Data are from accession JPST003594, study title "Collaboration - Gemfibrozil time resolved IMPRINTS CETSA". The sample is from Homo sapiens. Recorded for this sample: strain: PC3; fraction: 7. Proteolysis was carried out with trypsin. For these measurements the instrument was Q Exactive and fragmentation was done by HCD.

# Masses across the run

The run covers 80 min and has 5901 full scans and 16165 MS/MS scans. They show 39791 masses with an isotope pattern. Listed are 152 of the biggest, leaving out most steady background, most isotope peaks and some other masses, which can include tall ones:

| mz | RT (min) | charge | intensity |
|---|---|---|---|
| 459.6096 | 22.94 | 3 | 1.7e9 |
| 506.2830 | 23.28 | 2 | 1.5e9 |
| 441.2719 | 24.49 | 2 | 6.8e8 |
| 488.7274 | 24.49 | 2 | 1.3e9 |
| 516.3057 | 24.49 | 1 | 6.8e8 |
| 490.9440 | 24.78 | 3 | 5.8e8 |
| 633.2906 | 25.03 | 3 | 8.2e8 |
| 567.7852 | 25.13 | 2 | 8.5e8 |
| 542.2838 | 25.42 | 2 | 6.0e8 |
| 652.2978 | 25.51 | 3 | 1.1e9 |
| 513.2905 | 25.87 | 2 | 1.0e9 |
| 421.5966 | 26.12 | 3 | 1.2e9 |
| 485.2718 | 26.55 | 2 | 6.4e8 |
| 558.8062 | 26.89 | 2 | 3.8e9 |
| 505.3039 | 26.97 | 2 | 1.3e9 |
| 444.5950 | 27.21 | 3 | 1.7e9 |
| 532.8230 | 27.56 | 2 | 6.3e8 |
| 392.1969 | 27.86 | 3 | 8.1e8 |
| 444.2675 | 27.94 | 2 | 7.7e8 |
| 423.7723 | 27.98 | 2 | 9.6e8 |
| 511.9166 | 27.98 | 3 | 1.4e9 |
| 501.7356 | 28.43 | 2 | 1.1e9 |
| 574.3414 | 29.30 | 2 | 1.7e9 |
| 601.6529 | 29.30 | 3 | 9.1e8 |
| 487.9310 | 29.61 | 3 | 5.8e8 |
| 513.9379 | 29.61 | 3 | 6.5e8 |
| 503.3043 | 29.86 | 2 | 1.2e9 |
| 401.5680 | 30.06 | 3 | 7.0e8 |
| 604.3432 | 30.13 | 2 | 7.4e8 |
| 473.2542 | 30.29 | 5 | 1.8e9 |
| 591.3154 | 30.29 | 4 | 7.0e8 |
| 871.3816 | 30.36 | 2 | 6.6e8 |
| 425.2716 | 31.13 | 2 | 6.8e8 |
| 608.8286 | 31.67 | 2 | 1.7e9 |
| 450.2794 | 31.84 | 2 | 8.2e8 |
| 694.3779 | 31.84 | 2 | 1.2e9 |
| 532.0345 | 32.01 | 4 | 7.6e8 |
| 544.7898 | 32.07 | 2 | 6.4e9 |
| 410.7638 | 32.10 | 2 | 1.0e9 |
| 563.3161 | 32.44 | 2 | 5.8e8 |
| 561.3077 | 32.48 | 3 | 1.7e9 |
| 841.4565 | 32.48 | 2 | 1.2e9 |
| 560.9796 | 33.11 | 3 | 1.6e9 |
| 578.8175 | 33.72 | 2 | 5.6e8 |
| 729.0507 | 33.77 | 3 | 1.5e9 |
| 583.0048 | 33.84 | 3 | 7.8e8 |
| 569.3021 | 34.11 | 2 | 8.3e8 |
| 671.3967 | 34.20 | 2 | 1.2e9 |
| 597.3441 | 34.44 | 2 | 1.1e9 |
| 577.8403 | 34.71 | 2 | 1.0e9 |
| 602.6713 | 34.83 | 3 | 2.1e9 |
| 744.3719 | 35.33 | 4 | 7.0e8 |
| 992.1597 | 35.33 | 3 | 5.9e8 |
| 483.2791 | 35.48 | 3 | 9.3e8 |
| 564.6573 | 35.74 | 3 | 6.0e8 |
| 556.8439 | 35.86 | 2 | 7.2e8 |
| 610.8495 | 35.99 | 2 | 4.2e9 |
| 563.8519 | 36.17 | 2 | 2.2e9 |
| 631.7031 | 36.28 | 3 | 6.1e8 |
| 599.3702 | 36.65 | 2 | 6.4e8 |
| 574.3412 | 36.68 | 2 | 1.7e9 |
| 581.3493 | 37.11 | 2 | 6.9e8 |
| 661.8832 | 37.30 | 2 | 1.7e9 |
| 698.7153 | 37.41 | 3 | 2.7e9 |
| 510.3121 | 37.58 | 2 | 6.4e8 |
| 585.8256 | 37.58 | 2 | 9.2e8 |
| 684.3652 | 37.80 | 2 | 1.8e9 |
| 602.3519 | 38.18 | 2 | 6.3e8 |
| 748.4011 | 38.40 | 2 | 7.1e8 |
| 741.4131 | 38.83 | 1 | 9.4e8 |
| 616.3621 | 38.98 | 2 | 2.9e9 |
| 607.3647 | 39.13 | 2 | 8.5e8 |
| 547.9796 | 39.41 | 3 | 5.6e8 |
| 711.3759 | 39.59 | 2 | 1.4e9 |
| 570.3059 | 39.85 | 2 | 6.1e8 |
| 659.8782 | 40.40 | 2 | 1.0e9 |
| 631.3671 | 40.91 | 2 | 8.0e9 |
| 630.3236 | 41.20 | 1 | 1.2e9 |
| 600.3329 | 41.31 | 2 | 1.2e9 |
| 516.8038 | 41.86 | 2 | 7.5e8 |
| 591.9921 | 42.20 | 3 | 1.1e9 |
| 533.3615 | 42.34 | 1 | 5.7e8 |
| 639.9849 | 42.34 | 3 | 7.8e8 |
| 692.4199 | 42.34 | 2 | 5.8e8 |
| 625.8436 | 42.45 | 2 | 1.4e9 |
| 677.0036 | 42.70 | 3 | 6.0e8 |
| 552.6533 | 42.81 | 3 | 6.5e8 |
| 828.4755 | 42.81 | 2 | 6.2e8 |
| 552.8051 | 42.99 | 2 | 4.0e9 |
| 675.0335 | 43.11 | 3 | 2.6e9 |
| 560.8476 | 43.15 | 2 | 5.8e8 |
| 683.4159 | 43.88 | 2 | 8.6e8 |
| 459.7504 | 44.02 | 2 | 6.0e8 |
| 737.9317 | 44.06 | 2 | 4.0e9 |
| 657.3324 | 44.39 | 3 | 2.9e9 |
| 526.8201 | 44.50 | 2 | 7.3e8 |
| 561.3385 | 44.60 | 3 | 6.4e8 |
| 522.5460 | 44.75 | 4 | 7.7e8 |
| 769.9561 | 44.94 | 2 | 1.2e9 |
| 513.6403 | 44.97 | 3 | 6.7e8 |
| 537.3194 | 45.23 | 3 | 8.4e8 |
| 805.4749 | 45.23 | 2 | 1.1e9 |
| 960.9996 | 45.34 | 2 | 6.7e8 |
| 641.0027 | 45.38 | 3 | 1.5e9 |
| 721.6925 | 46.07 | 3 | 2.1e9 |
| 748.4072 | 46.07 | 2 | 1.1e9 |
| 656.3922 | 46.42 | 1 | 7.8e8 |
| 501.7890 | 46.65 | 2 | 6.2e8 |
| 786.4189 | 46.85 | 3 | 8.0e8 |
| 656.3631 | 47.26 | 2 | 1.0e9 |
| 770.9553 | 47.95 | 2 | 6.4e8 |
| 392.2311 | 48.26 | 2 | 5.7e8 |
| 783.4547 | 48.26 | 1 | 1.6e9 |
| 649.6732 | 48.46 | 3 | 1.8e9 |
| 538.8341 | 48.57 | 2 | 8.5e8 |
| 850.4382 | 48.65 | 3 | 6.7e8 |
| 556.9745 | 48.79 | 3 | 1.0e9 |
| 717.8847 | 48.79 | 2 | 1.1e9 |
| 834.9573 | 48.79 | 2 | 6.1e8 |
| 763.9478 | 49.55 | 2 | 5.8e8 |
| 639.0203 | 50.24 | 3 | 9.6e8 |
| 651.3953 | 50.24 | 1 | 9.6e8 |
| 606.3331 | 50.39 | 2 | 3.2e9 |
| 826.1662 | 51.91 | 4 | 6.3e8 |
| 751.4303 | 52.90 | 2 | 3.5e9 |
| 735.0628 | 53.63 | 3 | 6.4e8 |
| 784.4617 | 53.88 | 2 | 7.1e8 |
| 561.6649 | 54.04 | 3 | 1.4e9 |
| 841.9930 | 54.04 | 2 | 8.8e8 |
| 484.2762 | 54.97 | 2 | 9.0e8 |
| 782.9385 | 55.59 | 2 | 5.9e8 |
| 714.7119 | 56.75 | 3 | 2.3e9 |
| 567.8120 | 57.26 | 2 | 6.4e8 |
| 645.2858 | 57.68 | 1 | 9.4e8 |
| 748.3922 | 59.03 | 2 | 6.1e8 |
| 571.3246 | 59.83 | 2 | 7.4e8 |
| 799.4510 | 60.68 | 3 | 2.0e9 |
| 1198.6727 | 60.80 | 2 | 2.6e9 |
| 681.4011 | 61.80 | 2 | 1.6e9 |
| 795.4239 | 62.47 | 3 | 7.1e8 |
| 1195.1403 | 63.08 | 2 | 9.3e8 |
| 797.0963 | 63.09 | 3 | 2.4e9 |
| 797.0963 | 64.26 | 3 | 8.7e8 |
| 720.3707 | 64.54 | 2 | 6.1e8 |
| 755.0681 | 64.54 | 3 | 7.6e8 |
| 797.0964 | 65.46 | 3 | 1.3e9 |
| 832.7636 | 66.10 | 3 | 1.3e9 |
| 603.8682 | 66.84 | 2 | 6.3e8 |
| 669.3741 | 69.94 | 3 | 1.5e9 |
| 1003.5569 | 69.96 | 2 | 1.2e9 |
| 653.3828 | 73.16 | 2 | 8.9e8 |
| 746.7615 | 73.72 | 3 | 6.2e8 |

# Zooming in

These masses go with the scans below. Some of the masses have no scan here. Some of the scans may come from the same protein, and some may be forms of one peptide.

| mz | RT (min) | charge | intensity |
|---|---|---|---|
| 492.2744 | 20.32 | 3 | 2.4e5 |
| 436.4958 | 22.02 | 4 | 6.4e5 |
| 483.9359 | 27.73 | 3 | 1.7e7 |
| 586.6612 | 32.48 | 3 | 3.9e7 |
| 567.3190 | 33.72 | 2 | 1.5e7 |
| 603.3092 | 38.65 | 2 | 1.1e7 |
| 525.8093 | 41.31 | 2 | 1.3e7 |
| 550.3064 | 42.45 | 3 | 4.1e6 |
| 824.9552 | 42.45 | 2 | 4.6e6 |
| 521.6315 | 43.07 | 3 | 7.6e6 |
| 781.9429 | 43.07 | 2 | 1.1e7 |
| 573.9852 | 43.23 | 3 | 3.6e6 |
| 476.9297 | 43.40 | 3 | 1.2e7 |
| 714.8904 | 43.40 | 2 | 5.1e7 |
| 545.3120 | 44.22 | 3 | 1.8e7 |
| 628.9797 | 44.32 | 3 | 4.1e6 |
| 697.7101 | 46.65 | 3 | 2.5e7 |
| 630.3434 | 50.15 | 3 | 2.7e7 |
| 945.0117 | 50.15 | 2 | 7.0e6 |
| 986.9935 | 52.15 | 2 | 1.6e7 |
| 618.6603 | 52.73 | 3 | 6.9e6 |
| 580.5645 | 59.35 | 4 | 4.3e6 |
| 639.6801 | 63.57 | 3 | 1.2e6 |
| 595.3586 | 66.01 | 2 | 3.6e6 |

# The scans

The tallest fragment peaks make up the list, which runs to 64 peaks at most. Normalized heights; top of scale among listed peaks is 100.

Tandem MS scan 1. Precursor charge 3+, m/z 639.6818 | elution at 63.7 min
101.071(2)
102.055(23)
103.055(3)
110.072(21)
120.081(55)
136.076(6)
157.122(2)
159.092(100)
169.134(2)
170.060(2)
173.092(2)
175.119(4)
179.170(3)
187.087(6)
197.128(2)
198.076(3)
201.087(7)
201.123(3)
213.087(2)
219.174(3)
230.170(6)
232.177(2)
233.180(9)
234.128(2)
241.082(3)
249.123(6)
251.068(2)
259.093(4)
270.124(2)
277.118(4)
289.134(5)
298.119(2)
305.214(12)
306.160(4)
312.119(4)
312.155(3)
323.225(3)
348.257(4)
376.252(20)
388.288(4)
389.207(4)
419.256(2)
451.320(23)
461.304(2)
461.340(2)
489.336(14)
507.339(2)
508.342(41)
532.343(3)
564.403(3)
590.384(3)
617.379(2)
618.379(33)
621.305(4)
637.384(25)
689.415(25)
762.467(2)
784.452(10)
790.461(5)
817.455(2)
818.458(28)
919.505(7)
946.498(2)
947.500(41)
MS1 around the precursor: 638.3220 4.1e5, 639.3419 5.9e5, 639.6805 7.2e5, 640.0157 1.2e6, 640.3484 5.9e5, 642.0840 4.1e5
Annotation:
mz,ion
159.092,W immonium
120.081,F immonium
947.500,b6
508.342,y2
618.379,b3
818.458,b5
637.384,y3
689.415,b4
102.055,E immonium
451.320,y1
376.252,b1
489.336,b2
305.214,tag ion
784.452,y4
201.087,int(EA)
919.505,a6
249.123,int(FE-28)
790.461,a5
259.093,int(EE)
277.118,int(FE)
348.257,a1
241.082,int(EE-18)
590.384,a3
461.340,a2
173.092,int(EA-28)
Interpretation: [TMTpro]-ALEAEEWFEGK[TMTpro] (confidence 0.99)
Protein: Coronin-1C (CORO1C, Q9ULV4)

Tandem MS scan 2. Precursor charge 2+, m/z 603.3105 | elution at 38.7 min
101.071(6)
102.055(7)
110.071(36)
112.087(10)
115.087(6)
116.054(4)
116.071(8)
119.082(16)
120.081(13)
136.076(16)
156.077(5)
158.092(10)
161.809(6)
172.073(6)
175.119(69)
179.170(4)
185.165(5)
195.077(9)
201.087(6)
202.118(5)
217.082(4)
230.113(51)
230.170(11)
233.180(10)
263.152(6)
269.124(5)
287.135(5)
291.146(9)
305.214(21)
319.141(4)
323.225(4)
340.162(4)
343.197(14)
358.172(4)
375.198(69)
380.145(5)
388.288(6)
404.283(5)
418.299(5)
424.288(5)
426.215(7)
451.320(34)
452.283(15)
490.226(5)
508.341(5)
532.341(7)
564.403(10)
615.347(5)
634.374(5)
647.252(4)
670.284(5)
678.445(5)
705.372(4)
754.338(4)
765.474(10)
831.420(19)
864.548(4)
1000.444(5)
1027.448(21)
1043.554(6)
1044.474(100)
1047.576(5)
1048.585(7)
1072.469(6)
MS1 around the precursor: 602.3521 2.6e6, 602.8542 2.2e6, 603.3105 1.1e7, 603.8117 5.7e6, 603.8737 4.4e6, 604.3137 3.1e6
Annotation:
mz,ion
175.119,y1
375.198,y3
305.214,tag ion
831.420,b4
136.076,Y immonium
452.283,b1
120.081,F immonium
158.092,y1-17
112.087,R-17 immonium
102.055,E immonium
615.347,b2
380.145,int(YTD)
287.135,y2-17
424.288,a1
490.226,y4
358.172,y3-17
754.338,y6
Interpretation: [TMTpro]-FYTDAER (confidence 0.95)
Protein: Heat shock 70 kDa protein 4 (HSPA4, P34932)

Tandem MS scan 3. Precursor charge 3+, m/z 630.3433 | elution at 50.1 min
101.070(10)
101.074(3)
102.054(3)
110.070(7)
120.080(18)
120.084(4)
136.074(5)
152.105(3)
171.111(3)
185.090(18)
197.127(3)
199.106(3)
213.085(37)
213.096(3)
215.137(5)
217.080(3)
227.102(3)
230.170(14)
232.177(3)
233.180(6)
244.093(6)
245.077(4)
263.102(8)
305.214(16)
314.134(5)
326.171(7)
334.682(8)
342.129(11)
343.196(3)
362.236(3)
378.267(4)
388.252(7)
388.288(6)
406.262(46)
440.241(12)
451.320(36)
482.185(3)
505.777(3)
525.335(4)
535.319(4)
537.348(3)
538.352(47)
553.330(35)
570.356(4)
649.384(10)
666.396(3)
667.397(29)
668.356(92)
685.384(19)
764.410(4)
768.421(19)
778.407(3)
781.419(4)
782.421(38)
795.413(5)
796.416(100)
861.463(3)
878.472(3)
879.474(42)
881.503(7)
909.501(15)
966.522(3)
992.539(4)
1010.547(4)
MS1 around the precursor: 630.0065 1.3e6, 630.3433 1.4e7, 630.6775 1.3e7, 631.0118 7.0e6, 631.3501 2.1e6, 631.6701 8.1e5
Annotation:
mz,ion
796.416,b4
668.356,b3
538.352,y2
406.262,b1
879.474,y5
782.421,y4
213.085,int(PD)
451.320,y1
553.330,b2
667.397,y3
768.421,a4
185.090,int(PD-28)
120.080,F immonium
305.214,tag ion
909.501,b5
440.241,y5(2+)
342.129,int(PDE)
101.070,Q immonium
649.384,y3-18
263.102,int(FD)
881.503,a5
244.093,int(DQ)
314.134,int(TPD)
215.137,int(LT)
378.267,a1
525.335,a2
245.077,int(DE)
1010.547,b6
535.319,b2-18
764.410,y4-18
992.539,b6-18
861.463,y5-18
197.127,int(LT-18)
343.196,int(QLT)
102.054,E immonium
171.111,int(TP-28)
199.106,int(TP)
778.407,b4-18
217.080,int(ES)
Interpretation: [TMTpro]-TFDQLTPDESK[TMTpro] (confidence 0.99)
Protein: Reticulocalbin-1 (RCN1, Q15293)

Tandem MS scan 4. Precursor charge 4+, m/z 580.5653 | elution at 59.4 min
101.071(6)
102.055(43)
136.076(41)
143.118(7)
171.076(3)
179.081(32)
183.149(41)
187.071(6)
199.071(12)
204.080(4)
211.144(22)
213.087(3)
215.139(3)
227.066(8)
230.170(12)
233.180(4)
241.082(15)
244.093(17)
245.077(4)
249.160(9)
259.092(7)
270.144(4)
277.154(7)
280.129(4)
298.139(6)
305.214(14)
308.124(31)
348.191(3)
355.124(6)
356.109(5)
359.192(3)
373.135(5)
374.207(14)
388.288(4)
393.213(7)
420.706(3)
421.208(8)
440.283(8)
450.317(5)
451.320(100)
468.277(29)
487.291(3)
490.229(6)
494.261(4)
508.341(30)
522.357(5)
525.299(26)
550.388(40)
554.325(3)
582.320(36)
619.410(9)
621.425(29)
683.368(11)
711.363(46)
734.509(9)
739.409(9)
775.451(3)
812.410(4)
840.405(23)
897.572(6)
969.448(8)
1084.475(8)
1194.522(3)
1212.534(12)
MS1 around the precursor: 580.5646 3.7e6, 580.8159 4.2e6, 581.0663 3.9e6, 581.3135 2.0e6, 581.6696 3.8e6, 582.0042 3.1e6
Annotation:
mz,ion
451.320,y1
711.363,b4
102.055,E immonium
136.076,Y immonium
183.149,int(PI-28)
550.388,y2
582.320,b3
621.425,y3
468.277,b1
525.299,b2
840.405,b5
211.144,int(PI)
244.093,int(DQ)
241.082,int(EE-18)
374.207,int(PIY)
305.214,tag ion
1212.534,b8
683.368,a4
249.160,int(IY-28)
734.509,y4
440.283,a1
1084.475,b7
227.066,int(ED-18)
969.448,b6
259.092,int(EE)
277.154,int(IY)
355.124,int(EDQ-18)
101.071,Q immonium
897.572,y5
187.071,int(GE)
373.135,int(EDQ)
245.077,int(ED)
812.410,a5
554.325,a3
487.291,int(PIYL)
1194.522,b8-18
348.191,int(YLA)
Interpretation: [TMTpro]-YGGEEEDQPIYLAVK[TMTpro] (confidence 0.99)
Protein: Neudesin (NENF, Q9UMX5)

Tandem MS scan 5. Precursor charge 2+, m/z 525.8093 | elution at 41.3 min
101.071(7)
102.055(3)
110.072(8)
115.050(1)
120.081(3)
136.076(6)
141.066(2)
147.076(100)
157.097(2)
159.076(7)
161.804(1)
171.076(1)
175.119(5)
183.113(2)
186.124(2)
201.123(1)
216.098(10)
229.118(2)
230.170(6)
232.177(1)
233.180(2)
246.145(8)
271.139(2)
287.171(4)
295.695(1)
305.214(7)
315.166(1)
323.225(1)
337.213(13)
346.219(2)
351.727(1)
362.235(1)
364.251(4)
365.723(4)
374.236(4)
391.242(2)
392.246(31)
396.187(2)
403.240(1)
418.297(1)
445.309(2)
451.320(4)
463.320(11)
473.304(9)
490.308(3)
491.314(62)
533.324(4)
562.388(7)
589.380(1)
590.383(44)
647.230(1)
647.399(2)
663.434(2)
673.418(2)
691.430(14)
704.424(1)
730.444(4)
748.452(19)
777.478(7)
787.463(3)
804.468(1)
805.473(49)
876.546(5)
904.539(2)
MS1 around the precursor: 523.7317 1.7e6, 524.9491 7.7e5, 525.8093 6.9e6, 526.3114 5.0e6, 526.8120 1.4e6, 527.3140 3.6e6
Annotation:
mz,ion
147.076,y1
491.314,b2
805.473,b6
590.383,b3
392.246,b1
748.452,b5
691.430,b4
463.320,a2
216.098,int(TGG)
473.304,b2-18
246.145,y2
305.214,tag ion
562.388,a3
777.478,a6
101.071,Q immonium
159.076,int(TG)
876.546,a7
730.444,b5-18
364.251,a1
787.463,b6-18
183.113,int(VT-18)
673.418,b4-18
141.066,int(TG-18)
904.539,b7
157.097,int(GV)
229.118,y2-17
663.434,a4
315.166,int(VTGG)
115.050,int(GG)
201.123,int(VT)
Interpretation: [TMTpro]-SVVTGGVQ (confidence 0.99)
Protein: Perilipin-3 (PLIN3, O60664)

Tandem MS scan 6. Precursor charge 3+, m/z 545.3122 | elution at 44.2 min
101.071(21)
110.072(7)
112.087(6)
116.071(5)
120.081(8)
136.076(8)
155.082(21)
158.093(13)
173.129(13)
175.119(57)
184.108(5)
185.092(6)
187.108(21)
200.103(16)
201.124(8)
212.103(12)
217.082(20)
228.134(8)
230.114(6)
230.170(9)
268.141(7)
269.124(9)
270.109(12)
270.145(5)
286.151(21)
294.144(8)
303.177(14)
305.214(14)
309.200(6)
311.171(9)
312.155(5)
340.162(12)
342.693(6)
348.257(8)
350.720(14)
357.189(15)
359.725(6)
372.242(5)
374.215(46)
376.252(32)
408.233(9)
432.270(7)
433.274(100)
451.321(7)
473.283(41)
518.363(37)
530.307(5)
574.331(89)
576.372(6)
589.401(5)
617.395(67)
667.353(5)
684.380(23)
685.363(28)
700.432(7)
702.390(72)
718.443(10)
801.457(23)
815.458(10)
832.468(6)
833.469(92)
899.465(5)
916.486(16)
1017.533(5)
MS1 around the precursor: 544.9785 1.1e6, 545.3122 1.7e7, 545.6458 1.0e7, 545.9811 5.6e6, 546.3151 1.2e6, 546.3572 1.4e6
Annotation:
mz,ion
433.274,b2
833.469,b6
574.331,y5
702.390,y6
617.395,b4
175.119,y1
374.215,y3
473.283,y4
518.363,a3
376.252,b1
685.363,y6-17
801.457,y7
684.380,y6-18
101.071,Q immonium
286.151,y2-17
217.082,int(TD)
200.103,int(AQ)
916.486,y8
357.189,y3-17
305.214,tag ion
303.177,y2
173.129,int(TV-28)
158.093,y1-17
212.103,int(QT-18)
718.443,b5
815.458,b6-18
228.134,int(VQ)
201.124,int(TV)
348.257,a1
700.432,b5-18
342.693,y6-18(2+)
112.087,R-17 immonium
230.114,int(QT)
589.401,a4
1017.533,y9
899.465,y8-17
Interpretation: [TMTpro]-AGLATDVQTVAQR (confidence 0.99)
Protein: Proteasome subunit beta type-3 (PSMB3, P49720)

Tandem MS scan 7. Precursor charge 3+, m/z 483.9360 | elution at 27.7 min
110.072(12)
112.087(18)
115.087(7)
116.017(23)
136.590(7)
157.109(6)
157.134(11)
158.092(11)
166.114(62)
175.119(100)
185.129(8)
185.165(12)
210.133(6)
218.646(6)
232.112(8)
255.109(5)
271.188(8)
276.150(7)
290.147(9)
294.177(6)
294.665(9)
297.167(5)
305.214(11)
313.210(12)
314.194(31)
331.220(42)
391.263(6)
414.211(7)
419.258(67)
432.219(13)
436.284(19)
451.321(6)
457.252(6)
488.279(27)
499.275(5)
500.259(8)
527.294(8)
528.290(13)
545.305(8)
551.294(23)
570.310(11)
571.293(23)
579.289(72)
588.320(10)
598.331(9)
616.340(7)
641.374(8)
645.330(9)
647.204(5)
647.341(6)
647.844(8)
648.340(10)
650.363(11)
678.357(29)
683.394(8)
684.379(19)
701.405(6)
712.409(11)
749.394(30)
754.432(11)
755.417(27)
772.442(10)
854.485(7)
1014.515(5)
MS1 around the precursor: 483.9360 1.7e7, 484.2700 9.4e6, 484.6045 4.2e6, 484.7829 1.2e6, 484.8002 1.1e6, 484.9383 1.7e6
Annotation:
mz,ion
175.119,y1
579.289,b2
419.258,b1
166.114,y2(2+)
331.220,y2
314.194,y2-17
749.394,b4
678.357,b3
755.417,y7-17
551.294,a2
571.293,y5-17
684.379,y6-17
112.087,R-17 immonium
313.210,y2-18
570.310,y5-18
158.092,y1-17
305.214,tag ion
650.363,a3
754.432,y7-18
157.134,int(AI-28)
588.320,y5
772.442,y7
294.665,y5(2+)
185.129,int(AI)
500.259,y4-17
683.394,y6-18
414.211,int(AADR)
854.485,y8-17
391.263,a1
157.109,y1-18
701.405,y6
1014.515,y9-17
499.275,y4-18
Interpretation: [TMTpro]-NC[Carbamidomethyl]VAIAADRR (confidence 0.99)
Protein: Proteasome subunit beta type-3 (PSMB3, P49720)

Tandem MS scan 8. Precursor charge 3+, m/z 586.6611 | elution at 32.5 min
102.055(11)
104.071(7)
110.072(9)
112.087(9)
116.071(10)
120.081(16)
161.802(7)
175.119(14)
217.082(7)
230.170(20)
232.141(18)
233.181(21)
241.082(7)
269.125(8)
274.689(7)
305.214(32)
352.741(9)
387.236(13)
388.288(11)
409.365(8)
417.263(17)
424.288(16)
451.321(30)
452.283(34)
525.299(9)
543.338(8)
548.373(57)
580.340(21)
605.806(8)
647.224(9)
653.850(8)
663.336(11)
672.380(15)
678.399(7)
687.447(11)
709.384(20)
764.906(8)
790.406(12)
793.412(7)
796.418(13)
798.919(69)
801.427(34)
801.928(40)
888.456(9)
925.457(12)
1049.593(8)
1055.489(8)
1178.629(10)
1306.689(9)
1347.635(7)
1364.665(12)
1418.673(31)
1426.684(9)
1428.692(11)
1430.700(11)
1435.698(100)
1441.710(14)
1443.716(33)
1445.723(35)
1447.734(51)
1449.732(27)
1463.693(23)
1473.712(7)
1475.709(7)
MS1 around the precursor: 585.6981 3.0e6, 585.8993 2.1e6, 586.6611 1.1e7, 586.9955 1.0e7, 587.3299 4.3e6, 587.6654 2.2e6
Annotation:
mz,ion
548.373,y2
452.283,b1
305.214,tag ion
451.321,y1
580.340,b2
709.384,b3
417.263,y4(2+)
424.288,a1
120.081,F immonium
796.418,b4
925.457,b5
687.447,y3-17
102.055,E immonium
1178.629,y7
112.087,R-17 immonium
1306.689,y8
525.299,y6(2+)
352.741,y3(2+)
605.806,b7(2+)
653.850,y8(2+)
1049.593,y6
274.689,y2(2+)
Interpretation: [TMTpro]-FQESEERPK[TMTpro] (confidence 0.99)
Protein: Heat shock 70 kDa protein 4 (HSPA4, P34932)

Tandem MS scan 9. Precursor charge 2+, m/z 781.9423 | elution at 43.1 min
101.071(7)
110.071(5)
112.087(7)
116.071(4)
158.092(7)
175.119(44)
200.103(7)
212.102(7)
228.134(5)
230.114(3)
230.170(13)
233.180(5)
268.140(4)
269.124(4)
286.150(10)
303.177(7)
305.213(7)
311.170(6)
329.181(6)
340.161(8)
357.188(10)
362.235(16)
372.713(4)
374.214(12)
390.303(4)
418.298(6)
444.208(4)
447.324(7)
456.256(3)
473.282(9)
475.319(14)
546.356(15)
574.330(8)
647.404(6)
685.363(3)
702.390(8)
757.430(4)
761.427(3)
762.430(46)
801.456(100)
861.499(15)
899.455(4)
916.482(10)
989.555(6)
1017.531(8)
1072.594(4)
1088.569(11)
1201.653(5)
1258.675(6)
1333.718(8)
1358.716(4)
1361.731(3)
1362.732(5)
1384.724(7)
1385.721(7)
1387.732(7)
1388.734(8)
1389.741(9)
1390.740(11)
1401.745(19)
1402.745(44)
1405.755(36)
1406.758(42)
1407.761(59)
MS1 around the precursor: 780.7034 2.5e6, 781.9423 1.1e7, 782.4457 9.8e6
Against scan 6, the neutral mass is about 71.04 Da lighter. Shared peaks include scan 6's y2, y3, y4, y5, y6, y7, y8 and y9. Moved by the same mass: scan 6's b2 to 362.235 (b1 here), b4 to 546.356 (b3 here), b5 to 647.404 (b4 here), b6 to 762.430 (b5 here).
Annotation:
mz,ion
801.456,y7
762.430,b5
175.119,y1
362.235,b1
861.499,b6
546.356,b3
475.319,b2
374.214,y3
1088.569,y10
916.482,y8
286.150,y2-17
357.188,y3-17
473.282,y4
1017.531,y9
574.330,y5
702.390,y6
305.213,tag ion
200.103,int(AQ)
158.092,y1-17
447.324,a2
112.087,R-17 immonium
101.071,Q immonium
212.102,int(QT-18)
303.177,y2
329.181,int(VQT)
311.170,int(VQT-18)
647.404,b4
989.555,b7
228.134,int(VQ)
1201.653,y11
1072.594,b8-18
899.455,y8-17
444.208,int(TDVQ)
685.363,y6-17
230.114,int(QT)
456.256,y4-17
Interpretation: [TMTpro]-GLATDVQTVAQR (confidence 0.99)
Protein: Proteasome subunit beta type-3 (PSMB3, P49720)

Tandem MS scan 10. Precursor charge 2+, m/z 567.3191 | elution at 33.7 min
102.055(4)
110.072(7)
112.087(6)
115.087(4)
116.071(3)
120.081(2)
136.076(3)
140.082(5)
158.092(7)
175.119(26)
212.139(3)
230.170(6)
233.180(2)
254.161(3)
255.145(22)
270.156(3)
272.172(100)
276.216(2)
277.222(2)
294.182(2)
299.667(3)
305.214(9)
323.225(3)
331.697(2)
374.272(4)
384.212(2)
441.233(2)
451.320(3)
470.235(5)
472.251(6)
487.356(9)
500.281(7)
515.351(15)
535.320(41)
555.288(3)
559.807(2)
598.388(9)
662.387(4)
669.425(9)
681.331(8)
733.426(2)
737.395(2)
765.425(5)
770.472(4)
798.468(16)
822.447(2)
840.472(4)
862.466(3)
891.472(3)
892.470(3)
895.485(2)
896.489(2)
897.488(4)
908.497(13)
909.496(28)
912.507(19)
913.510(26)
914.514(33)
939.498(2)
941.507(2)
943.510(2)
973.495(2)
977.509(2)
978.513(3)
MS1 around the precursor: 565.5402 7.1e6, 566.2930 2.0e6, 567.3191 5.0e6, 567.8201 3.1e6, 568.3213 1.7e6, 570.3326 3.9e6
Annotation:
mz,ion
272.172,y2
535.320,prec-64(2+)
175.119,y1
255.145,y2-17
798.468,b5-64
515.351,b2
598.388,b3-64
305.214,tag ion
669.425,b4-64
487.356,a2
158.092,y1-17
112.087,R-17 immonium
472.251,y4
662.387,b3
102.055,E immonium
374.272,a1
555.288,y5-64
254.161,y2-18
862.466,b5
941.507,b6-18
733.426,b4
Interpretation: [TMTpro]-PLM[Oxidation]AEPR (confidence 0.98)
Protein: Cleavage stimulation factor subunit 2 (CSTF2, P33240)

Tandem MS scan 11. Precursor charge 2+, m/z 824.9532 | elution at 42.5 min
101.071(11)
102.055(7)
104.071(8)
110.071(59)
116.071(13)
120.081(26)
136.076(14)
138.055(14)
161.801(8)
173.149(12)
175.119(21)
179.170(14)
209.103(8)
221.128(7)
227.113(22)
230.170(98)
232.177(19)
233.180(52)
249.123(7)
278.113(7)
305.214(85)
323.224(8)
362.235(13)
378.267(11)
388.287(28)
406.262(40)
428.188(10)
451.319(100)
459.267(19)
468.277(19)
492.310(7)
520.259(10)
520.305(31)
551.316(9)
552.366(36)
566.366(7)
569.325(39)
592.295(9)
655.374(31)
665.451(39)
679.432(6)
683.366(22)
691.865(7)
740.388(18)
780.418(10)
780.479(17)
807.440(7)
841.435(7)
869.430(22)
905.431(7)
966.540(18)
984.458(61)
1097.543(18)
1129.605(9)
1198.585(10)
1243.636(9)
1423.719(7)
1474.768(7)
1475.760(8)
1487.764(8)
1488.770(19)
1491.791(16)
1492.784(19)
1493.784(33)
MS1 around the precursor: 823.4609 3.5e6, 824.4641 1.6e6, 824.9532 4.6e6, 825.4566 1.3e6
Annotation:
mz,ion
451.319,y1
305.214,tag ion
984.458,b6
406.262,b1
665.451,y3
552.366,y2
520.305,b2
655.374,a3
869.430,b5
683.366,b3
1097.543,b7
740.388,b4
966.540,y6
780.479,y4
136.076,Y immonium
378.267,a1
1198.585,b8
1129.605,y7
841.435,a5
492.310,a2
102.055,E immonium
Interpretation: [TMTpro]-TNYGEDLTK[TMTpro] (confidence 0.99)
Protein: Reticulocalbin-1 (RCN1, Q15293)

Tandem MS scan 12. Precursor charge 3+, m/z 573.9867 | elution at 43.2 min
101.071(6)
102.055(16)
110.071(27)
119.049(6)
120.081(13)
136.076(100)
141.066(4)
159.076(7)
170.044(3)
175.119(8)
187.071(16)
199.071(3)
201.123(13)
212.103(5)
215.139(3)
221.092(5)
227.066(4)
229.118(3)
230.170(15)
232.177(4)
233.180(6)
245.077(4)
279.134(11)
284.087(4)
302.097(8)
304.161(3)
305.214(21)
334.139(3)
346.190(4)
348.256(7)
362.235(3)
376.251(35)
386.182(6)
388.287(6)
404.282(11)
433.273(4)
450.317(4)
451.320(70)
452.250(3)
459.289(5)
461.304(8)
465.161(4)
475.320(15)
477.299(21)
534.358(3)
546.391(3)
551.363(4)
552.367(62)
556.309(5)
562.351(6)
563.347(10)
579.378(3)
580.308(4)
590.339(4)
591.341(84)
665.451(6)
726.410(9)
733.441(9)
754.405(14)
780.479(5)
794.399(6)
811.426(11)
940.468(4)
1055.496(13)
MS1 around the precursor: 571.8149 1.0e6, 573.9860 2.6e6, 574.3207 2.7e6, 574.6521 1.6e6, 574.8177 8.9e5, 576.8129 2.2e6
Against scan 11, this peptide measures about 71.05 Da heavier. Recurring here: scan 11's y1, y2, y3 and y4. Moved by the same mass: that scan's b1 to 477.299 (b2 here), b2 to 591.341 (b3 here), b3 to 754.405 (b4 here), b4 to 811.426 (b5 here), b5 to 940.468 (b6 here).
Annotation:
mz,ion
136.076,Y immonium
591.341,b3
451.320,y1
552.367,y2
376.251,b1
477.299,b2
305.214,tag ion
187.071,int(GE)
102.055,E immonium
754.405,b4
1055.496,b7
201.123,int(DL-28)
811.426,b5
563.347,a3
726.410,a4
302.097,int(GED)
159.076,int(GE-28)
348.256,a1
665.451,y3
794.399,b5-17
459.289,b2-18
780.479,y4
221.092,int(YG)
227.066,int(ED-18)
465.161,int(YGED)
245.077,int(ED)
284.087,int(GED-18)
940.468,b6
215.139,int(LT)
229.118,int(DL)
534.358,y2-18
Interpretation: [TMTpro]-ATNYGEDLTK[TMTpro] (confidence 0.99)
Protein: Reticulocalbin-1 (RCN1, Q15293)

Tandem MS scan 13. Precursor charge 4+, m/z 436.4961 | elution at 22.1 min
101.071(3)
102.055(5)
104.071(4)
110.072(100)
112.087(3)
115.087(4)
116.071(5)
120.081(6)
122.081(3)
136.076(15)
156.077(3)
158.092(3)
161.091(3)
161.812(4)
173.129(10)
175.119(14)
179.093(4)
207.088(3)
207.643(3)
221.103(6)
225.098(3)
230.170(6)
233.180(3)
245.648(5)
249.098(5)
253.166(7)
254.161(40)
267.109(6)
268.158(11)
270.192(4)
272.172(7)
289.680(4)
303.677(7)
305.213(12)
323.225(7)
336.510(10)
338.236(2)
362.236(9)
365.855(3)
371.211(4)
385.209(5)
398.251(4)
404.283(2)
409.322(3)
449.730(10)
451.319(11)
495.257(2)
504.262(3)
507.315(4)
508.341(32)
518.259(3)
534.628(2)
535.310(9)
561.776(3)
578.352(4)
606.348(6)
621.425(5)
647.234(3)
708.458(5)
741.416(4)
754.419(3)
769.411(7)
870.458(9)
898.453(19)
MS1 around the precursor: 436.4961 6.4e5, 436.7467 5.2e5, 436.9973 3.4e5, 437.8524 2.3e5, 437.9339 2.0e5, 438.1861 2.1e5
Annotation:
mz,ion
110.072,H immonium
508.341,y2
898.453,b7
136.076,Y immonium
305.213,tag ion
451.319,y1
268.158,b4(2+)
449.730,b7(2+)
535.310,b4
870.458,a7
303.677,b5(2+)
769.411,b6
253.166,b2-17
606.348,b5
267.109,int(EH)
621.425,y3
102.055,E immonium
385.209,b6(2+)
708.458,y4
249.098,int(EH-18)
270.192,b2
741.416,a6
507.315,a4
578.352,a5
398.251,b3
101.071,Q immonium
207.088,int(HS-18)
561.776,b9(2+)
112.087,R-17 immonium
225.098,int(HS)
518.259,b8(2+)
Interpretation: LRQHAYEHSLGK[TMTpro] (confidence 0.99)
Protein: Perilipin-3 (PLIN3, O60664)

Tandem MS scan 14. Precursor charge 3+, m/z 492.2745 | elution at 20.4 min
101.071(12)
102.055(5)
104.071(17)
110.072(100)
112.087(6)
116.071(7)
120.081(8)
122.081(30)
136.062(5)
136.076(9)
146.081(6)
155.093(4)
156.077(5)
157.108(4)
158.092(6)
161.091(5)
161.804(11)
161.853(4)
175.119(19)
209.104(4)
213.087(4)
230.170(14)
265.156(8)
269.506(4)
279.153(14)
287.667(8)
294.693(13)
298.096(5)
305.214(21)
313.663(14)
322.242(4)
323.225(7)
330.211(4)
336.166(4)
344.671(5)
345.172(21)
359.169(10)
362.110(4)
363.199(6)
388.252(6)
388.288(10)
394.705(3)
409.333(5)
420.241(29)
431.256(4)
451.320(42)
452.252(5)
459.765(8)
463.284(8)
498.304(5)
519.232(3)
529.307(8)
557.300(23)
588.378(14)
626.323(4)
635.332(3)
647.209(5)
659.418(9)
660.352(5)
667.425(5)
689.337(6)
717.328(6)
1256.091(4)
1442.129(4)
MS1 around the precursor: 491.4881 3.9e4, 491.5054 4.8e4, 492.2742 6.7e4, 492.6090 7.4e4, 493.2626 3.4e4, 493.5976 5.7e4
Annotation:
mz,ion
110.072,H immonium
451.320,y1
420.241,b1
557.300,b2
305.214,tag ion
588.378,y2
279.153,b2(2+)
294.693,y2(2+)
359.169,b3(2+)
659.418,y3
459.765,y5(2+)
529.307,a2
717.328,b3
689.337,a3
298.096,int(HC[Carbamidomethyl])
209.104,int(AH)
330.211,y3(2+)
Interpretation: [TMTpro]-DHC[Carbamidomethyl]VAHK[TMTpro] (confidence 0.98)
Protein: Cytochrome b-c1 complex subunit 6-like, mitochondrial (UQCRHL, A0A096LP55) (or a close relative)

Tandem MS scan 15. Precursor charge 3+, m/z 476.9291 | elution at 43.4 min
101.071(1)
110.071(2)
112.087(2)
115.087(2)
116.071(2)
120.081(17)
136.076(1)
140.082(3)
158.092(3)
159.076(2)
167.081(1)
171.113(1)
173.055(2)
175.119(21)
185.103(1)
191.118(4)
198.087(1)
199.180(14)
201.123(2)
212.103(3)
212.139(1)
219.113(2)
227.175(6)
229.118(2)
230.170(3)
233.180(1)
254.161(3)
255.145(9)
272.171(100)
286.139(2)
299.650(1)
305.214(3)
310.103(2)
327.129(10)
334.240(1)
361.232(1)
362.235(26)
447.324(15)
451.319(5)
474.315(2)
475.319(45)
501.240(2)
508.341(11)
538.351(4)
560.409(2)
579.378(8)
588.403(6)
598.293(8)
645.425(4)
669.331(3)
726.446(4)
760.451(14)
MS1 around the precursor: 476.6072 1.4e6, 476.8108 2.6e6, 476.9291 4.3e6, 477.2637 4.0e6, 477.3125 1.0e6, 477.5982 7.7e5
Annotation:
mz,ion
272.171,y2
475.319,b2
362.235,b1
175.119,y1
447.324,a2
199.180,int(LL-28)
760.451,b5
327.129,int(PND)
255.145,y2-17
598.293,y5
588.403,b3
227.175,int(LL)
645.425,b4
305.214,tag ion
212.103,int(PN)
254.161,y2-18
158.092,y1-17
669.331,y6
501.240,y4
286.139,int(LGD)
173.055,int(GD)
112.087,R-17 immonium
560.409,a3
334.240,a1
299.650,y5(2+)
171.113,int(LG)
Interpretation: [TMTpro]-GLLGDAPNDPR (confidence 0.99)
Protein: Cleavage stimulation factor subunit 2 (CSTF2, P33240) (or a close relative)

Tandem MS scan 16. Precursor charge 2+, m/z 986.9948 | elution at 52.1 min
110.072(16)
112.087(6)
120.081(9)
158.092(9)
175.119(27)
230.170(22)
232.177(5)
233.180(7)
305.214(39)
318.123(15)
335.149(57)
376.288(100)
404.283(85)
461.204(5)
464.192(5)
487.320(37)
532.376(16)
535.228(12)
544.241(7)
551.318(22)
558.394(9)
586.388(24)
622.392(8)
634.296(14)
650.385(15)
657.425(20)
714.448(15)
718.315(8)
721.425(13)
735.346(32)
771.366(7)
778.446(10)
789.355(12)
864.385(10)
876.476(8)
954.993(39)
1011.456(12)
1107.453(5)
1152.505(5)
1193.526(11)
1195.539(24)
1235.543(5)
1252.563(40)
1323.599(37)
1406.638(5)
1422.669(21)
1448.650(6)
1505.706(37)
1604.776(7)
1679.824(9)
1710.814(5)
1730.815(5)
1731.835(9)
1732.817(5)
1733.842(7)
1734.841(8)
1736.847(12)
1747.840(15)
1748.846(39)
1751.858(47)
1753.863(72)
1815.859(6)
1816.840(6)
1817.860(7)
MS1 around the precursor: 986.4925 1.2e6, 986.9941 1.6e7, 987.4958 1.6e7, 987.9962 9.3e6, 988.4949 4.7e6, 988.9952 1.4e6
Annotation: nothing assigned
Interpretation: unknown

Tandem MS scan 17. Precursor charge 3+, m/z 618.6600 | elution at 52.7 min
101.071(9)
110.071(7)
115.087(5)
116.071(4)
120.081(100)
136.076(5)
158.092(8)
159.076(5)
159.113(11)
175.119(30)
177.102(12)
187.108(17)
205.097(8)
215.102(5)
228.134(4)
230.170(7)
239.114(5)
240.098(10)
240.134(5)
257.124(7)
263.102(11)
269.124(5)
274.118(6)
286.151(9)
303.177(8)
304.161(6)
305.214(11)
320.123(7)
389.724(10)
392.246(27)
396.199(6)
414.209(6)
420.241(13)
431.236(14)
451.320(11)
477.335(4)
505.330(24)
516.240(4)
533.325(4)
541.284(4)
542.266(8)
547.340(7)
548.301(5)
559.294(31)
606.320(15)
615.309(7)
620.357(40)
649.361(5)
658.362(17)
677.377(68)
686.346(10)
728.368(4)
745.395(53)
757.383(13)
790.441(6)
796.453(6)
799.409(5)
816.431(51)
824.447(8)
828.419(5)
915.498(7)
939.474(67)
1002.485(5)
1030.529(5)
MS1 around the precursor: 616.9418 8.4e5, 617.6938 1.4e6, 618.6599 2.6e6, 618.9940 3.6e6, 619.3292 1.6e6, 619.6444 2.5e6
Annotation:
mz,ion
120.081,F immonium
677.377,b4
939.474,b6
745.395,y6
816.431,y7
620.357,b3
559.294,y4
175.119,y1
392.246,b1
505.330,b2
658.362,y5
187.108,int(SV)
431.236,y3
177.102,int(GF-28)
263.102,int(FD)
159.113,int(SV-28)
305.214,tag ion
286.151,y2-17
101.071,Q immonium
158.092,y1-17
205.097,int(GF)
542.266,y4-17
303.177,y2
824.447,b5
320.123,int(DGF)
257.124,int(QQ)
915.498,y8
796.453,a5
414.209,y3-17
215.102,int(DV)
1030.529,y9
799.409,y7-17
159.076,int(AS)
728.368,y6-17
541.284,y4-18
228.134,int(VQ)
477.335,a2
Interpretation: [TMTpro]-SLDGFDVASVQQQR (confidence 0.99)
Protein: Perilipin-3 (PLIN3, O60664)

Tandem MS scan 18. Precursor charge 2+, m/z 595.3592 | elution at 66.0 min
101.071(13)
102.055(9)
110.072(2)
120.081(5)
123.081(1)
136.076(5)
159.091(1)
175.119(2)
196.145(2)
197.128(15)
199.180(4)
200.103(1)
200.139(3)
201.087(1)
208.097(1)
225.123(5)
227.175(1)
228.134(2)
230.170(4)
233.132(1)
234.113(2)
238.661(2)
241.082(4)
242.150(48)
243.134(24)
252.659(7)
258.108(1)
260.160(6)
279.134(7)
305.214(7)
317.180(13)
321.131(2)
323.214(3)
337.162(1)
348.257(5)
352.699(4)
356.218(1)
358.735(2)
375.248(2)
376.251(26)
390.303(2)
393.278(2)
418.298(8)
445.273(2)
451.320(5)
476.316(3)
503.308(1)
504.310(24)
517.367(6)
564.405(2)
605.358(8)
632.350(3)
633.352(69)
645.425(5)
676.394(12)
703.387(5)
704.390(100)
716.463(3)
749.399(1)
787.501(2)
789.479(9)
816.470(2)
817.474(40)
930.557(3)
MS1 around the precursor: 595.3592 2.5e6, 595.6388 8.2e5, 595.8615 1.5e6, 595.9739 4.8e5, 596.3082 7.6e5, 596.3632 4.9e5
Annotation:
mz,ion
704.390,b4
633.352,b3
242.150,y2-18
817.474,b5
376.251,b1
243.134,y2-17
504.310,b2
101.071,Q immonium
676.394,a4
102.055,E immonium
789.479,a5
605.358,a3
305.214,tag ion
260.160,y2
348.257,a1
199.180,int(LL-28)
930.557,b6
476.316,a2
227.175,int(LL)
356.218,y3-17
201.087,int(EA)
258.108,int(QE)
Interpretation: [TMTpro]-AQEALLQL (confidence 0.99)
Protein: Perilipin-3 (PLIN3, O60664)

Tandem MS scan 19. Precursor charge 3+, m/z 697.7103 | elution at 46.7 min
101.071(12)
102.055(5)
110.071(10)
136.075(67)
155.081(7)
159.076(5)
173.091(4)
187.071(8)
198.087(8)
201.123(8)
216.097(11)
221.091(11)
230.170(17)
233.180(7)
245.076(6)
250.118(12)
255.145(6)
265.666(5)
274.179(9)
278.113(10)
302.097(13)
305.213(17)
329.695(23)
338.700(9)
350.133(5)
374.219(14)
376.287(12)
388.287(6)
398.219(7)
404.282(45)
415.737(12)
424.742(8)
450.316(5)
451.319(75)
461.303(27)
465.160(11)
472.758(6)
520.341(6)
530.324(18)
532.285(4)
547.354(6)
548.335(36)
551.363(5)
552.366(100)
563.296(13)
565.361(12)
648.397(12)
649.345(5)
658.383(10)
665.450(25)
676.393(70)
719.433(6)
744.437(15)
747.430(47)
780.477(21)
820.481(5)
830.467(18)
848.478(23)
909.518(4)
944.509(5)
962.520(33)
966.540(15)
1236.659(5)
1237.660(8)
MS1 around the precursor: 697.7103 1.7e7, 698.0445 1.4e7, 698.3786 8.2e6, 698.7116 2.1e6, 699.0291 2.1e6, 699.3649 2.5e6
Against scan 12, this peptide measures about 371.17 Da heavier. Shared peaks include scan 12's y1, y2, y3 and y4. Moved by the same mass: scan 12's b1 to 747.430 (b5 here), b2 to 848.478 (b6 here), b3 to 962.520 (b7 here).
Annotation:
mz,ion
552.366,y2
451.319,y1
676.393,b4
136.075,Y immonium
747.430,b5
404.282,b1
548.335,b3
962.520,b7
461.303,b2
665.450,y3
848.478,b6
780.477,y4
530.324,b3-18
830.467,b6-18
305.213,tag ion
966.540,y6
302.097,int(GED)
250.118,int(NY-28)
101.071,Q immonium
648.397,a4
376.287,a1
216.097,int(SQ)
465.160,int(YGED)
221.091,int(YG)
278.113,int(NY)
658.383,b4-18
187.071,int(GE)
198.087,int(SQ-18)
155.081,int(AT-18)
520.341,a3
245.076,int(ED)
719.433,a5
102.055,E immonium
350.133,int(YGE)
820.481,a6
944.509,b7-18
159.076,int(GE-28)
909.518,y5
173.091,int(AT)
Interpretation: [TMTpro]-VGSQATNYGEDLTK[TMTpro] (confidence 0.99)
Protein: Reticulocalbin-1 (RCN1, Q15293)

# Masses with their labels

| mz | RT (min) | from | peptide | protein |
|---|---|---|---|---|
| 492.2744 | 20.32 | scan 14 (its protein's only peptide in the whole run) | [TMTpro]-DHC[Carbamidomethyl]VAHK[TMTpro] | UQCRHL (or a close relative) (rests on one peptide) |
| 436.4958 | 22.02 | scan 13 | LRQHAYEHSLGK[TMTpro] | PLIN3 |
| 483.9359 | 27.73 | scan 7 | [TMTpro]-NC[Carbamidomethyl]VAIAADRR | PSMB3 |
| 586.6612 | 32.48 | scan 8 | [TMTpro]-FQESEERPK[TMTpro] | HSPA4 |
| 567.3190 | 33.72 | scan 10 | [TMTpro]-PLM[Oxidation]AEPR | CSTF2 |
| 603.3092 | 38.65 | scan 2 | [TMTpro]-FYTDAER | HSPA4 |
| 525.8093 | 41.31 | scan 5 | [TMTpro]-SVVTGGVQ | PLIN3 |
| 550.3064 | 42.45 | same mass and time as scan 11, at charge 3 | [TMTpro]-TNYGEDLTK[TMTpro] | RCN1 |
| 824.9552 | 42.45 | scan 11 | [TMTpro]-TNYGEDLTK[TMTpro] | RCN1 |
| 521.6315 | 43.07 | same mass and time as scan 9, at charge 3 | [TMTpro]-GLATDVQTVAQR | PSMB3 |
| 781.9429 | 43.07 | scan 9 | [TMTpro]-GLATDVQTVAQR | PSMB3 |
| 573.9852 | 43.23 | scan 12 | [TMTpro]-ATNYGEDLTK[TMTpro] | RCN1 |
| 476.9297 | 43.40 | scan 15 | [TMTpro]-GLLGDAPNDPR | CSTF2 (or a close relative) |
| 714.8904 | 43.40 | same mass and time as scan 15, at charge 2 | [TMTpro]-GLLGDAPNDPR | CSTF2 (or a close relative) |
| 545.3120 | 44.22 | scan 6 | [TMTpro]-AGLATDVQTVAQR | PSMB3 |
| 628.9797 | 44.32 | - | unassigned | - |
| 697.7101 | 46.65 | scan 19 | [TMTpro]-VGSQATNYGEDLTK[TMTpro] | RCN1 |
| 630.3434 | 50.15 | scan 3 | [TMTpro]-TFDQLTPDESK[TMTpro] | RCN1 |
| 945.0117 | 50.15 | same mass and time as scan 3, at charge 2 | [TMTpro]-TFDQLTPDESK[TMTpro] | RCN1 |
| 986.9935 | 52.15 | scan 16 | unassigned | - |
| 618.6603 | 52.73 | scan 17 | [TMTpro]-SLDGFDVASVQQQR | PLIN3 |
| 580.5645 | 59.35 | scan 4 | [TMTpro]-YGGEEEDQPIYLAVK[TMTpro] | NENF |
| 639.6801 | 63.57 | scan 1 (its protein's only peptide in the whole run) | [TMTpro]-ALEAEEWFEGK[TMTpro] | CORO1C (rests on one peptide) |
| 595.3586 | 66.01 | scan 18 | [TMTpro]-AQEALLQL | PLIN3 |

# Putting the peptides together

- Scans 2 and 8: 2 peptides of Heat shock 70 kDa protein 4 (HSPA4, P34932). These scans cover residues 147-153 and 689-697 of its 840 residues.
- Scans 3, 11, 12 and 19: 4 peptides of Reticulocalbin-1 (RCN1, Q15293). These scans cover residues 71-81 and 313-326 of its 331 residues.
- Scans 5, 13, 17 and 18: 4 peptides of Perilipin-3 (PLIN3, O60664). These scans cover residues 167-174, 217-230, 246-257 and 265-272 of its 434 residues.
- Scans 6, 7 and 9: 3 peptides of Proteasome subunit beta type-3 (PSMB3, P49720). These scans cover residues 18-27 and 54-66 of its 205 residues.
- Scans 10 and 15: 2 peptides of Cleavage stimulation factor subunit 2 (CSTF2, P33240). These scans cover residues 320-330 and 382-388 of its 577 residues. 1 of the peptides could also come from a close relative.